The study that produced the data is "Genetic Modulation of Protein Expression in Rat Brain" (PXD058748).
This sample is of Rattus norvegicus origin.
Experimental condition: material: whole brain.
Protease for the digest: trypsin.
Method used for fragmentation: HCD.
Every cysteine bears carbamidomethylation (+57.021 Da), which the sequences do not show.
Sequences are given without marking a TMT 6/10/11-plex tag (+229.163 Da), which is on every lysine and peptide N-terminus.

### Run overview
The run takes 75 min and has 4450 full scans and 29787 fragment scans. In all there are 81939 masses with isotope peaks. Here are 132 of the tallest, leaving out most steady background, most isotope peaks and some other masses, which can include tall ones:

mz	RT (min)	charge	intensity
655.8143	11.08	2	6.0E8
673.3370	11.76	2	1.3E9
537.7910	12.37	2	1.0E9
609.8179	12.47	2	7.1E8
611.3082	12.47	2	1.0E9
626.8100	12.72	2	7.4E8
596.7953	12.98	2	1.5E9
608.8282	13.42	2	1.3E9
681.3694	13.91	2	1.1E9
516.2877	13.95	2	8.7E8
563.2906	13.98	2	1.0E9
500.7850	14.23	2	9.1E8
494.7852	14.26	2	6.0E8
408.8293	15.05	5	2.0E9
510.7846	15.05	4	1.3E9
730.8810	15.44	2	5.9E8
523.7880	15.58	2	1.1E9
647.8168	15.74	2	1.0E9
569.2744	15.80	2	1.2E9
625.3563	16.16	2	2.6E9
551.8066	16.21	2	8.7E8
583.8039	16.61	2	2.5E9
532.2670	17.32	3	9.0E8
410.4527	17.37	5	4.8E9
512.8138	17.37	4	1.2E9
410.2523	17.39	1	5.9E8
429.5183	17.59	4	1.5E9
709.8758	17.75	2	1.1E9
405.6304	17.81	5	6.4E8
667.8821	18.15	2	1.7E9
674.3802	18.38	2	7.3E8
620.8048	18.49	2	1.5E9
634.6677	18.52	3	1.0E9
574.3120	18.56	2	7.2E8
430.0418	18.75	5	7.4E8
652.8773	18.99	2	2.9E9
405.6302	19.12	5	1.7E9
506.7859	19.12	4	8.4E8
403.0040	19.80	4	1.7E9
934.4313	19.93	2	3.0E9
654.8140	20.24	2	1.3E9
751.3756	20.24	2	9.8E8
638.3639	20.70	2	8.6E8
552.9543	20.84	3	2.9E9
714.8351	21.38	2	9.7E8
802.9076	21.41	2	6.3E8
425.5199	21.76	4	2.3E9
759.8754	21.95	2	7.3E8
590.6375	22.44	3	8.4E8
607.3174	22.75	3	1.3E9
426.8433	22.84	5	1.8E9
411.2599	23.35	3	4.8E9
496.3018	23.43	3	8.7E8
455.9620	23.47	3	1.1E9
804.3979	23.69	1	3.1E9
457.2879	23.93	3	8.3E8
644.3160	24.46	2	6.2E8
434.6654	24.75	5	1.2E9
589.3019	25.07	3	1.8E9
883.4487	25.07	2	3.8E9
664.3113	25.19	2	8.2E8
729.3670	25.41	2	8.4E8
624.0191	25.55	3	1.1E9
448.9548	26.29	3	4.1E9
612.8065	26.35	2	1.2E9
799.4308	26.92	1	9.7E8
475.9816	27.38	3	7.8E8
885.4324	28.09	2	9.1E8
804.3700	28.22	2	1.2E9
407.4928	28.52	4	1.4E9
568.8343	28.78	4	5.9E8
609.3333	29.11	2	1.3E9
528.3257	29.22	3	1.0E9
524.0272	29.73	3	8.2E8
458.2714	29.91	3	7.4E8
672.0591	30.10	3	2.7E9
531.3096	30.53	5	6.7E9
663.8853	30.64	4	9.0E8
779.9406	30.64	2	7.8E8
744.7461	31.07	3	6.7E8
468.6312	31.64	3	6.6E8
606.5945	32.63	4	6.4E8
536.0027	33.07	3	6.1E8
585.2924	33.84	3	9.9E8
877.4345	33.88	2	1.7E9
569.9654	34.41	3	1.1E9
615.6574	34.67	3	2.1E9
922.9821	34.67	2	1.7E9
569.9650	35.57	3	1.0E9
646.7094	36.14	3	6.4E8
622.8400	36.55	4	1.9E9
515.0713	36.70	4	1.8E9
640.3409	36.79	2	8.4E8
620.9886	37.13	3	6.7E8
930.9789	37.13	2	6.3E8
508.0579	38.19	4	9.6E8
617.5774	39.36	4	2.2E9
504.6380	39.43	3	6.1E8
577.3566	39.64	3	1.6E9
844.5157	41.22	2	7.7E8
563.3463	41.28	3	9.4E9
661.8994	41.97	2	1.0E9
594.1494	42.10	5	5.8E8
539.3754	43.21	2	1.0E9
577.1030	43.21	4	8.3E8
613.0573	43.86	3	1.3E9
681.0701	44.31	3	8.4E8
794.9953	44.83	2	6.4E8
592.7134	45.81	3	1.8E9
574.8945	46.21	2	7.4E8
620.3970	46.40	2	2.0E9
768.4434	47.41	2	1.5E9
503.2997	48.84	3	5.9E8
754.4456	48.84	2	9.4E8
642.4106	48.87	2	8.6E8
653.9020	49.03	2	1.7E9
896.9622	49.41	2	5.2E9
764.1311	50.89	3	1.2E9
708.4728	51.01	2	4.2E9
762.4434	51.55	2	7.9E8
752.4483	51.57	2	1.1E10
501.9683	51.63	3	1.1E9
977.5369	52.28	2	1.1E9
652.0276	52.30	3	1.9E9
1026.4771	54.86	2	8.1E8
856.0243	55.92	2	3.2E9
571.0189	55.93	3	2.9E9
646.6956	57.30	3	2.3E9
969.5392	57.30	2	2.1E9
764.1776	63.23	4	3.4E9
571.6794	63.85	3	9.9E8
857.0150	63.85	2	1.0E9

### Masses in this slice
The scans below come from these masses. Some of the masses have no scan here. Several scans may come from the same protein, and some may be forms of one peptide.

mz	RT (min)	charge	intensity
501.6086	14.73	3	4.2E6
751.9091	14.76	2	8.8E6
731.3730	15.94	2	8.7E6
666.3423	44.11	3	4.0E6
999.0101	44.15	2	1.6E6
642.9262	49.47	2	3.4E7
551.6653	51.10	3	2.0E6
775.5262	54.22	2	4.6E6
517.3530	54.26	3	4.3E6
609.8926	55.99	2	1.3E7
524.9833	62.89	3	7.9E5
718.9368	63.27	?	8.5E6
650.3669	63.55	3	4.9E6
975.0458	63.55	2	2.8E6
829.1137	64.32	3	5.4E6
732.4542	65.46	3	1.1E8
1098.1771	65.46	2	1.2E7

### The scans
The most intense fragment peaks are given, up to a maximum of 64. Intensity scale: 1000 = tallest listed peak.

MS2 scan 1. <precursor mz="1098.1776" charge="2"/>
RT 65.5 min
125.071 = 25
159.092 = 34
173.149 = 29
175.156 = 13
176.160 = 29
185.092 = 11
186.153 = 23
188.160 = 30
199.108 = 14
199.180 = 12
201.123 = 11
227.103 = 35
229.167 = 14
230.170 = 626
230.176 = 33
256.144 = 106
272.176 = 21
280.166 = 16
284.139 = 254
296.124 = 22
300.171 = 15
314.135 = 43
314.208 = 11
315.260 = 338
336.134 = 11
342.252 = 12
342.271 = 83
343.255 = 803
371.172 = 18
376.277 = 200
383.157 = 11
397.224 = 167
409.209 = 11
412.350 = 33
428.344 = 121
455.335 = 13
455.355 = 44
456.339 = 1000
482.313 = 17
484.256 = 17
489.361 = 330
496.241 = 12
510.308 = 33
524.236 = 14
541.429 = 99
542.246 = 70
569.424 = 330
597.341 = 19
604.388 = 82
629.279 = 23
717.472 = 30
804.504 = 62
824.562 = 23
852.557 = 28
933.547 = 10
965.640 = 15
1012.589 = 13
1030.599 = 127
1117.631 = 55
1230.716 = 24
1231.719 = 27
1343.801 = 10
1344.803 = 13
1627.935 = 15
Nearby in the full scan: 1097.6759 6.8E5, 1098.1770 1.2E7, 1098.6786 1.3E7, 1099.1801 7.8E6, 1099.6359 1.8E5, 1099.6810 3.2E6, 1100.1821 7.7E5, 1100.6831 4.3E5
Assigned peaks: y1 +K (376.28) | y2 +I (489.36) | y3 +D (604.39) | y4 +L (717.47) | y5 +S (804.50) | y6 +E (933.55) | y7 +P (1030.60) | y8 +S (1117.63) | y9 +L (1230.72) | y10 +L (1343.80) | b1 +I (343.26) | b2 +L (456.34) | b3 +I (569.42) | b5 +PW (852.56) | b6 +L (965.64) | y7-H2O (1012.59) | a1 (315.26) | a2 (428.34) | a3 (541.43) | a5 (824.56) | int. SP (185.09) | int. PE-CO (199.11) | int. LS (201.12) | int. PE (227.10) | int. PW-CO (256.14) | int. WL-CO (272.18) | int. PW (284.14) | int. SPE-H2O (296.12) | int. WL (300.17) | int. SPE (314.14) | int. LLS (314.21) | int. IPW (397.22) | int. LIPW (510.31) | int. PESLD (542.25) | int. PWLLS (597.34) | immonium W (159.09) | whole tag (230.17) | y9 13C (1231.72) | y10 13C (1344.80)
Sequences that fit:
1. ILIPWLLSPESLDIK (secure)

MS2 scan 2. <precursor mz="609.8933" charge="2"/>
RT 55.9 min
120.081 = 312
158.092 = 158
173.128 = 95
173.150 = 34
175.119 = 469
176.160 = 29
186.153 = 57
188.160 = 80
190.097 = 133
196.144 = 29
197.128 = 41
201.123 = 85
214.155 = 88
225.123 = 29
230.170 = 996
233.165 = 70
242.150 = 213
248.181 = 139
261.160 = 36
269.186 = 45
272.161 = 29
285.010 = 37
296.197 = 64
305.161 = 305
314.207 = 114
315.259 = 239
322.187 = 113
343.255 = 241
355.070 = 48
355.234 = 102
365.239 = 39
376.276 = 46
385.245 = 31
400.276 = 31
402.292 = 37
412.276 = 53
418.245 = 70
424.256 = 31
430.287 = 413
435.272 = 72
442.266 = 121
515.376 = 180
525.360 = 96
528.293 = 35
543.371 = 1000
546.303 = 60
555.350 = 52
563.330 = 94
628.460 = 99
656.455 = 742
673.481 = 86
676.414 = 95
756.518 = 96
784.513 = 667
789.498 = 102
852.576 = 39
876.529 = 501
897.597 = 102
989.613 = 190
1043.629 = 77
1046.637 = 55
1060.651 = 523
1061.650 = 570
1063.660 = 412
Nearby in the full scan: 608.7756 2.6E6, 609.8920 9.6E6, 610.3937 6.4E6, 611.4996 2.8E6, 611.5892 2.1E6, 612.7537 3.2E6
Assigned peaks: y1 +R (175.12) | y2 +F (322.19) | y3 +I (435.27) | y4 +Q (563.33) | y5 +I (676.41) | y6 +L (789.50) | y7 +S (876.53) | b1 +I (343.26) | b2 +S (430.29) | b3 +L (543.37) | b4 +I (656.46) | b5 +Q (784.51) | b6 +I (897.60) | y1-NH3 (158.09) | y2-NH3 (305.16) | y3-NH3 (418.25) | y4-NH3 (546.30) | b2-H2O (412.28) | b3-H2O (525.36) | a1 (315.26) | a2 (402.29) | a3 (515.38) | a4 (628.46) | a5 (756.52) | int. SL-CO (173.13) | int. SL (201.12) | int. IQ-CO (214.16) | int. IF-CO (233.17) | int. IQ (242.15) | int. IF (261.16) | int. SLI-H2O (296.20) | int. SLI (314.21) | int. LIQ (355.23) | int. SLIQ (442.27) | immonium F (120.08) | whole tag (230.17)
Sequences that fit:
1. ISLIQIFR (secure)

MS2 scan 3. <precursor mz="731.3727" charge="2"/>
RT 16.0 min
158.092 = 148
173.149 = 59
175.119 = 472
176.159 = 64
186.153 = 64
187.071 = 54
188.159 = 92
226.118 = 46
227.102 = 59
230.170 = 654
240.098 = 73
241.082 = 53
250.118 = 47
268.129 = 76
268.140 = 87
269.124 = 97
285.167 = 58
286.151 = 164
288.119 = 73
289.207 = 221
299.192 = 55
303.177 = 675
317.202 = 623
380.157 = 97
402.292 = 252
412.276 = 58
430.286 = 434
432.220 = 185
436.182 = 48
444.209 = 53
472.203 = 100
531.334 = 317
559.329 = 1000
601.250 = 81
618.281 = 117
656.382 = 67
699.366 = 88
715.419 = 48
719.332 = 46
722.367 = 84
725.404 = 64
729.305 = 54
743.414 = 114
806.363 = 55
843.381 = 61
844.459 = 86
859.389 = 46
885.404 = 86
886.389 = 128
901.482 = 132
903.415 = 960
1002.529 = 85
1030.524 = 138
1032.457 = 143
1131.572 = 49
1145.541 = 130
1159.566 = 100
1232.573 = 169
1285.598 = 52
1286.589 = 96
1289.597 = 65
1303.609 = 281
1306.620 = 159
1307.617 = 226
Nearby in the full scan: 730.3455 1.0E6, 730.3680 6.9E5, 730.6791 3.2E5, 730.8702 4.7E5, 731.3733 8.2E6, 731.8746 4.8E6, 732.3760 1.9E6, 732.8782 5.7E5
Assigned peaks: y1 +R (175.12) | y2 +Q (303.18) | y3 +E (432.22) | y5 +GE (618.28) | y6 +T (719.33) | y7 +S (806.36) | y8 +P (903.42) | y9 +E (1032.46) | y10 +L (1145.54) | b1 +S (317.20) | b2 +L (430.29) | b3 +E (559.33) | b4 +P (656.38) | b5 +S (743.41) | b6 +T (844.46) | b7 +G (901.48) | b8 +E (1030.52) | b9 +E (1159.57) | y1-NH3 (158.09) | y2-H2O (285.17) | y2-NH3 (286.15) | y8-H2O (885.40) | y8-NH3 (886.39) | b2-H2O (412.28) | b5-H2O (725.40) | a1 (289.21) | a2 (402.29) | a3 (531.33) | a5 (715.42) | a8 (1002.53) | a9 (1131.57) | precursor-H2O++ (722.37) | int. GE (187.07) | int. EP (227.10) | int. TGE (288.12) | int. PSTGE (472.20) | int. PSTGEE (601.25) | whole tag (230.17)
Sequences that fit:
1. SLEPSTGEEQR (secure)

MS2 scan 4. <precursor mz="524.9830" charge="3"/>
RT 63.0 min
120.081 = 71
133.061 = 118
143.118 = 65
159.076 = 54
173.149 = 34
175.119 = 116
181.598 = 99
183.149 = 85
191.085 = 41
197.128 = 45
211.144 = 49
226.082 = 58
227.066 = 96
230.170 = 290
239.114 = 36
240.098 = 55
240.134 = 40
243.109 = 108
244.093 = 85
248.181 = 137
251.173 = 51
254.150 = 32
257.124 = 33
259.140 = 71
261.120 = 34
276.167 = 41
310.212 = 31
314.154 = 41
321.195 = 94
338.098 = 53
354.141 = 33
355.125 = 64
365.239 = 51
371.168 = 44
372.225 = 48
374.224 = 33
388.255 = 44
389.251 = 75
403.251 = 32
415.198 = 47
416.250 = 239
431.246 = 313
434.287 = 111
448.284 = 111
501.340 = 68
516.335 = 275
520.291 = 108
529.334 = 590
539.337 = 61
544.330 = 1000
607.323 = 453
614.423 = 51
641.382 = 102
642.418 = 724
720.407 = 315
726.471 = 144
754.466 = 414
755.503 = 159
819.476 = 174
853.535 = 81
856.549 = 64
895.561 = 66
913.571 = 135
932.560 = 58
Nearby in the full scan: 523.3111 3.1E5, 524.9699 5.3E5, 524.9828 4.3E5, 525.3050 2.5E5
Assigned peaks: y1 +R (175.12) | y2 +T (276.17) | y3 +L (389.25) | y4 +M (520.29) | y5 +S (607.32) | y6 +L (720.41) | y7 +V (819.48) | y8 +L (932.56) | b2 +SG (374.22) | b3 +G (431.25) | b4 +L (544.33) | b5 +P (641.38) | b6 +L (754.47) | b7 +V (853.54) | y2-NH3 (259.14) | y3-NH3 (372.23) | a3 (403.25) | a4 (516.34) | a6 (726.47) | int. LP-CO (183.15) | int. LP (211.14) | int. PLV (310.21) | whole tag (230.17)
Sequences that fit:
1. SGGLPLVLSMLTR (secure)

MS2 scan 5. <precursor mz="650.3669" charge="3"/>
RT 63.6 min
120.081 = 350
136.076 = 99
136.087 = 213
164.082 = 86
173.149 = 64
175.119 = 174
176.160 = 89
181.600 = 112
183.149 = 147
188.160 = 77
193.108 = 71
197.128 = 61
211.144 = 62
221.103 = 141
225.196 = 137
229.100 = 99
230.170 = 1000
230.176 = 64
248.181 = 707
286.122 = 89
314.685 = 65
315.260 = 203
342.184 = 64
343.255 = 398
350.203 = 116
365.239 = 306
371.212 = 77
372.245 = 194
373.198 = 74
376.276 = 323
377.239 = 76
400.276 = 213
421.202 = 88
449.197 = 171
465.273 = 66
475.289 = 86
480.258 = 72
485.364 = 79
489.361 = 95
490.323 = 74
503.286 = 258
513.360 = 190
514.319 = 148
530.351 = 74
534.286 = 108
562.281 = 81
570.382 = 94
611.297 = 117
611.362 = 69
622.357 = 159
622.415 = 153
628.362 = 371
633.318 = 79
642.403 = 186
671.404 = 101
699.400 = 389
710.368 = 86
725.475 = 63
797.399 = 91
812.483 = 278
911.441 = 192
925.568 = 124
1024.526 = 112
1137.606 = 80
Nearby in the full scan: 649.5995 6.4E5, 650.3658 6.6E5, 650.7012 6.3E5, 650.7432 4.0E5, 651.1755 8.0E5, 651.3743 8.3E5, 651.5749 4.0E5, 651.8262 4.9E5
Assigned peaks: y1 +R (175.12) | y4 +SAF (480.26) | y5 +M (611.30) | y6 +V (710.37) | y7 +S (797.40) | y8 +N (911.44) | y9 +L (1024.53) | y10 +L (1137.61) | b1 +L (343.26) | b2 +G (400.28) | b3 +N (514.32) | b4 +N (628.36) | b5 +A (699.40) | b6 +L (812.48) | b7 +L (925.57) | a1 (315.26) | a5 (671.40) | immonium F (120.08) | whole tag (230.17)
Sequences that fit:
1. LGNNALLLNSVMSAFR (secure)

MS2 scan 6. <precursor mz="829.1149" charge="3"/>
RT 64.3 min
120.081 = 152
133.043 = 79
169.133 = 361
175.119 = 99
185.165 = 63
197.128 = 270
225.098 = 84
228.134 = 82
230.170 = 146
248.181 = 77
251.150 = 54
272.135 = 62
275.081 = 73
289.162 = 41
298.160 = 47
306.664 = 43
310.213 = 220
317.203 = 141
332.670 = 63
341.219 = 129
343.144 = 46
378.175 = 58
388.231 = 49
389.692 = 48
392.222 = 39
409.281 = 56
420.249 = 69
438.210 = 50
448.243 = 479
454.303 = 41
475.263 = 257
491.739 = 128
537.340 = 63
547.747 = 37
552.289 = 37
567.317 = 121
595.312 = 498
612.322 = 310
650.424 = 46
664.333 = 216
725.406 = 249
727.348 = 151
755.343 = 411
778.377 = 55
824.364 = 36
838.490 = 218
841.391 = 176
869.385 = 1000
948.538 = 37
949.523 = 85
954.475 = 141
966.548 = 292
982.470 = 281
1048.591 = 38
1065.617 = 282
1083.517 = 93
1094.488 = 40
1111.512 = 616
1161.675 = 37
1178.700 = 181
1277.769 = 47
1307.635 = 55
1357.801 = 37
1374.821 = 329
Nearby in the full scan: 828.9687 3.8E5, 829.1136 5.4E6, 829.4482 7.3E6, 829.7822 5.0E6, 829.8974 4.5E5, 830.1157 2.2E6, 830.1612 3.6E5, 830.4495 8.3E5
Assigned peaks: y1 +R (175.12) | y2 +N (289.16) | y3 +V (388.23) | y4 +S (475.26) | y5 +H (612.32) | y5++ (306.66) | y6 +I (725.41) | y7 +L (838.49) | y8 +Q (966.55) | y9 +V (1065.62) | y10 +L (1178.70) | y11 +V (1277.77) | y12 +P (1374.82) | b1 +S (317.20) | b2 +M (448.24) | b3 +F (595.31) | b4 +C (755.34) | b5 +N (869.39) | b6 +L (982.47) | b7 +E (1111.51) | b9 +PV (1307.64) | y2-NH3 (272.14) | y8-H2O (948.54) | y8-NH3 (949.52) | y9-NH3 (1048.59) | y10-NH3 (1161.68) | y12-NH3 (1357.80) | b7-NH3 (1094.49) | a2 (420.25) | a3 (567.32) | a4 (727.35) | a5 (841.39) | a6 (954.48) | a7 (1083.52) | int. PV-CO (169.13) | int. PV (197.13) | int. HS (225.10) | int. NL (228.13) | int. IH (251.15) | int. CN (275.08) | int. PVL (310.21) | int. LVQ (341.22) | int. PVLV (409.28) | int. HSVN (438.21) | int. LVQL (454.30) | int. PVLVQ (537.34) | int. PVLVQL (650.42) | immonium F (120.08) | immonium C(cam) (133.04) | whole tag (230.17)
Sequences that fit:
1. SMFCNLEPVLVQLIHSVNR (secure)

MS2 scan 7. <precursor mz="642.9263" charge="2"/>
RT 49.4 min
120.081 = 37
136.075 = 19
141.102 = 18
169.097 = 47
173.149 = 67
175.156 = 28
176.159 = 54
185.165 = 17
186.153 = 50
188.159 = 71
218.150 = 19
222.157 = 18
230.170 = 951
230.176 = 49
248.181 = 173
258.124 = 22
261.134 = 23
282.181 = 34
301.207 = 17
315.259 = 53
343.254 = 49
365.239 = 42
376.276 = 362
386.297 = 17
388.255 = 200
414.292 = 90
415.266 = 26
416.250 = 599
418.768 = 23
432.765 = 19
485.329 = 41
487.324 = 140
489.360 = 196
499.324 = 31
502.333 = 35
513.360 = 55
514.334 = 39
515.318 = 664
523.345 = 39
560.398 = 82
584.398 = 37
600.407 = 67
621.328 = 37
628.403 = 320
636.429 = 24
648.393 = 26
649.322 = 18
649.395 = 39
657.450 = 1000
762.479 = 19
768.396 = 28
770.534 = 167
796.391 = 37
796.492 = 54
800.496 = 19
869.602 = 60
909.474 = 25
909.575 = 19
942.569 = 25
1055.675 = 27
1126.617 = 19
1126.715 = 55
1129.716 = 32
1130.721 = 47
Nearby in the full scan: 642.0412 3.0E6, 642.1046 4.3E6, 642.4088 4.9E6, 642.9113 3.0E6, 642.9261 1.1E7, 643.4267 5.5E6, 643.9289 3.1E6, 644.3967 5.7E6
Assigned peaks: y1 +K (376.28) | y2 +L (489.36) | y3 +A (560.40) | y4 +P (657.45) | y5 +I (770.53) | y6 +V (869.60) | b1 +W (416.25) | b2 +V (515.32) | b3 +I (628.40) | b5 +PA (796.49) | b6 +L (909.58) | a1 (388.26) | a2 (487.32) | a3 (600.41) | int. PA-CO (141.10) | int. PA (169.10) | int. IPA (282.18) | whole tag (230.17)
Sequences that fit:
1. WVIPALK (secure)

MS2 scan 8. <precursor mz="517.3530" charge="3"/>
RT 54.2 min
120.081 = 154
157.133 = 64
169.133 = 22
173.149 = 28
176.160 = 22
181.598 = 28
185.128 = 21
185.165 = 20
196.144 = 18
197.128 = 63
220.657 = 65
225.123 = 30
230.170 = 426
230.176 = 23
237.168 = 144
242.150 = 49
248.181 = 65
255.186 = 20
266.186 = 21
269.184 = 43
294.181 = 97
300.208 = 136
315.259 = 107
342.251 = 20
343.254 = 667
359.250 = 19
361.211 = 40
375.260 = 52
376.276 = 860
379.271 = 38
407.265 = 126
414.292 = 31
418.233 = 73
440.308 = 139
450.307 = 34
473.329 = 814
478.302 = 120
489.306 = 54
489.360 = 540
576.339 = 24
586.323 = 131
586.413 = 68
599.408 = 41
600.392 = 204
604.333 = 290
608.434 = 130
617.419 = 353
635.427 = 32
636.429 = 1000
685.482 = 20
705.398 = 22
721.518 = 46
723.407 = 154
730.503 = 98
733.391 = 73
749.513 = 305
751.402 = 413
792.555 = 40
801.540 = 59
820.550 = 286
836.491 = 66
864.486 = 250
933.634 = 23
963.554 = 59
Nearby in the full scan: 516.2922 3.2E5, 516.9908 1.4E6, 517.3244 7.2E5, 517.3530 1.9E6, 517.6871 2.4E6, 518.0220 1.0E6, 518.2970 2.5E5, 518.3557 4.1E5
Assigned peaks: y1 +K (376.28) | y2 +L (489.36) | y3 +Q (617.42) | y4 +I (730.50) | y5 +A (801.54) | b1 +L (343.25) | b2 +P (440.31) | b4 +PV (636.43) | b5 +L (749.51) | b6 +A (820.55) | b7 +I (933.63) | y1-NH3 (359.25) | y3-H2O (599.41) | y3-NH3 (600.39) | a1 (315.26) | a4 (608.43) | a5 (721.52) | a6 (792.56) | int. LA-CO (157.13) | int. PV-CO (169.13) | int. LA (185.13) | int. PV (197.13) | int. IQ (242.15) | int. PPV (294.18) | int. PPVL (407.27) | int. PPVLA (478.30) | whole tag (230.17)
Sequences that fit:
1. LPPVLAIQLK (secure)

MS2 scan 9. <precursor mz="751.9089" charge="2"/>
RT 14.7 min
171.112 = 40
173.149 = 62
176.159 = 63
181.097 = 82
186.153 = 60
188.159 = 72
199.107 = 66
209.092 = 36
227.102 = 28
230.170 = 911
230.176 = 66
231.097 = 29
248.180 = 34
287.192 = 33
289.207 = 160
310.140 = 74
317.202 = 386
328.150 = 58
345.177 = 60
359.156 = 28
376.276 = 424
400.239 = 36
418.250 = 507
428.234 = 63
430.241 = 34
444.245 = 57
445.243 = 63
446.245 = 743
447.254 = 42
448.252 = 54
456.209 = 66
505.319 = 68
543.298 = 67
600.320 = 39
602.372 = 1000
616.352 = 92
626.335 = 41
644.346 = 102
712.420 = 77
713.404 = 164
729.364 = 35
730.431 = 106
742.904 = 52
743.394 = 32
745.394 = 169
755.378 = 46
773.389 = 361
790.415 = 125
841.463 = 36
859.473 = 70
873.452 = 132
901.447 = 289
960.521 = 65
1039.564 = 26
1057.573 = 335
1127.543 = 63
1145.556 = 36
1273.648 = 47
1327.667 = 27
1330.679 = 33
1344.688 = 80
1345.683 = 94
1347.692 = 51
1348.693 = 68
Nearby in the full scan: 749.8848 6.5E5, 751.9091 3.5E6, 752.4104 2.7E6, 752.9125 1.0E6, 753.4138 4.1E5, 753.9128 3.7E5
Assigned peaks: y1 +K (376.28) | y2 +E (505.32) | y3 +P (602.37) | y4 +Q (730.43) | y5 +E (859.47) | y5++ (430.24) | y6 +T (960.52) | y7 +P (1057.57) | b1 +S (317.20) | b2 +E (446.25) | b3 +P (543.30) | b4 +T (644.35) | b5 +E (773.39) | b6 +Q (901.45) | b8 +PE (1127.54) | y4-H2O (712.42) | y4-NH3 (713.40) | y5-H2O (841.46) | y7-H2O (1039.56) | b2-H2O (428.23) | b4-H2O (626.34) | b5-H2O (755.38) | a1 (289.21) | a2 (418.25) | a4 (616.35) | a5 (745.39) | a6 (873.45) | precursor-H2O++ (742.90) | precursor-NH3++ (743.39) | int. PT-CO (171.11) | int. PT-H2O (181.10) | int. PT (199.11) | int. EP-H2O (209.09) | int. EP (227.10) | int. TE (231.10) | int. EPT-H2O (310.14) | int. EPT (328.15) | int. TEQ (359.16) | int. PTEQ (456.21) | whole tag (230.17)
Sequences that fit:
1. SEPTEQPEK (secure)

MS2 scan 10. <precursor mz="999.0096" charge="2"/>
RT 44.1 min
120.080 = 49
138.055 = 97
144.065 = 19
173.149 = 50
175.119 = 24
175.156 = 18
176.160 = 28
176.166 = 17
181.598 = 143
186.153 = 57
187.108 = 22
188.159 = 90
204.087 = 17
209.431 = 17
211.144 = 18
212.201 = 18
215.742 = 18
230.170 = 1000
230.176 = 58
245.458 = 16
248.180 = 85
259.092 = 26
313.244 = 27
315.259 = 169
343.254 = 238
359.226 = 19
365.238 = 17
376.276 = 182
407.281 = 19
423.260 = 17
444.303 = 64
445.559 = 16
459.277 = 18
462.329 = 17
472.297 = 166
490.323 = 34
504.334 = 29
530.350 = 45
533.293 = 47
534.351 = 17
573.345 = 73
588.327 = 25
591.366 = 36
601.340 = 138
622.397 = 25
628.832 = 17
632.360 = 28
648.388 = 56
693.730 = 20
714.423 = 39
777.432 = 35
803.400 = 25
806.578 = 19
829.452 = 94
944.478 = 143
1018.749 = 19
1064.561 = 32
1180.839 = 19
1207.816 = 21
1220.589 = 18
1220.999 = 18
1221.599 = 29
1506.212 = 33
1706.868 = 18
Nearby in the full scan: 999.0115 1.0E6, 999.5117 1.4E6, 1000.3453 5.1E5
Assigned peaks: y1 +K (376.28) | y2 +Q (504.33) | y3 +S (591.37) | y4 +G (648.39) | y5 +E (777.43) | b1 +L (343.25) | b2 +E (472.30) | b3 +E (601.34) | b4 +L (714.42) | b5 +D (829.45) | b6 +D (944.48) | b8 +FE (1220.59) | a1 (315.26) | a2 (444.30) | a3 (573.35) | immonium F (120.08) | whole tag (230.17)
Sequences that fit:
1. LEELDDFEEGSQK (secure)

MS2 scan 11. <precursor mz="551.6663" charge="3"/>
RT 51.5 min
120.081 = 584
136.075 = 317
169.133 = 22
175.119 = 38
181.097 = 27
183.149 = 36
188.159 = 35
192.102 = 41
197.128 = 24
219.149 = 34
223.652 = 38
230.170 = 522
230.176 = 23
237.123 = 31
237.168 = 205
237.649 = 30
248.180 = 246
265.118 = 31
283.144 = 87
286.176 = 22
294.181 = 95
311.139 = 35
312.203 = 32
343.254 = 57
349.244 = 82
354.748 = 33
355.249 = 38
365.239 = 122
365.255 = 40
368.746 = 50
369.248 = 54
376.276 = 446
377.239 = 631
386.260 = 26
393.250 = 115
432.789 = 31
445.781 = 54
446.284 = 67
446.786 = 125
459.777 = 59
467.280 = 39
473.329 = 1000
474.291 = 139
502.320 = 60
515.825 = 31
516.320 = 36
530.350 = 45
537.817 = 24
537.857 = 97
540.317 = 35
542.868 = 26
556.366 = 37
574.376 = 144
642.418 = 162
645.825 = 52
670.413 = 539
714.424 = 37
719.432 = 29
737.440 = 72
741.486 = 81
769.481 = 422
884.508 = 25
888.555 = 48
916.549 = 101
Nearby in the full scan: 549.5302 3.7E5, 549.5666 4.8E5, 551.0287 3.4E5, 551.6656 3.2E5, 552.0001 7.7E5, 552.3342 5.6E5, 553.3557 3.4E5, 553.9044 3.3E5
Assigned peaks: y1 +K (376.28) | y2 +P (473.33) | y2++ (237.17) | y3 +T (574.38) | y4 +Y (737.44) | y5 +F (884.51) | b1 +F (377.24) | b2 +P (474.29) | b4 +PV (670.41) | b5 +V (769.48) | b6 +F (916.55) | y3-H2O (556.37) | y4-H2O (719.43) | a1 (349.24) | a4 (642.42) | a5 (741.49) | a6 (888.56) | int. PV-CO (169.13) | int. PV (197.13) | int. YT-CO (237.12) | int. YT (265.12) | int. FY-CO (283.14) | int. PPV (294.18) | int. FY (311.14) | int. PPVV (393.25) | int. PPVVF (540.32) | immonium F (120.08) | immonium Y (136.08) | whole tag (230.17)
Sequences that fit:
1. FPPVVFYTPK (secure)

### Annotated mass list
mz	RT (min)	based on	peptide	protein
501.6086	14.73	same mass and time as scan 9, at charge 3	SEPTEQPEK	Atl1
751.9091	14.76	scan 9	SEPTEQPEK	Atl1
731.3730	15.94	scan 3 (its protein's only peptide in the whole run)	SLEPSTGEEQR	Trmt10c (rests on one peptide)
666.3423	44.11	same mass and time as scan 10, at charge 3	LEELDDFEEGSQK	Vps35l
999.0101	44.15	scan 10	LEELDDFEEGSQK	Vps35l
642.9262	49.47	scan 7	WVIPALK	Usp9x
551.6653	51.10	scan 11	FPPVVFYTPK	Prpf8
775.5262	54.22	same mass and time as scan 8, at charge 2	LPPVLAIQLK	Usp9x
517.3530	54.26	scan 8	LPPVLAIQLK	Usp9x
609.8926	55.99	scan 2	ISLIQIFR	Prpf8
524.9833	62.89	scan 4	SGGLPLVLSMLTR	Usp9x
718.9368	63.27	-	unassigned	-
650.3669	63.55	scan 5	LGNNALLLNSVMSAFR	Vps35l
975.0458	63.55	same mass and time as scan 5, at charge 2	LGNNALLLNSVMSAFR	Vps35l
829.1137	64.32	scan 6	SMFCNLEPVLVQLIHSVNR	Vps35l
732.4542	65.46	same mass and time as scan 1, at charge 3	ILIPWLLSPESLDIK	Atl1
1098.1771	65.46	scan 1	ILIPWLLSPESLDIK	Atl1

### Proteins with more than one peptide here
- Scans 1 and 9: 2 peptides of Atlastin-1 (Atl1, Q6PST4). These scans cover residues 299-313 and 547-555 of its 558 residues.
- Scans 2 and 11: 2 peptides of Pre-mRNA-processing-splicing factor 8 (Prpf8, G3V6H2). These scans cover residues 1311-1320 and 1571-1578 of its 2335 residues.
- Scans 4, 7 and 8: 3 peptides of ubiquitinyl hydrolase 1 (Usp9x, A0A0G2K2C7). These scans cover residues 565-571, 1125-1137 and 1794-1803 of its 2559 residues.
- Scans 5, 6 and 10: 3 peptides of VPS35 endosomal protein-sorting factor-like (Vps35l, Q5XI83). These scans cover residues 162-174, 421-436 and 635-653 of its 936 residues.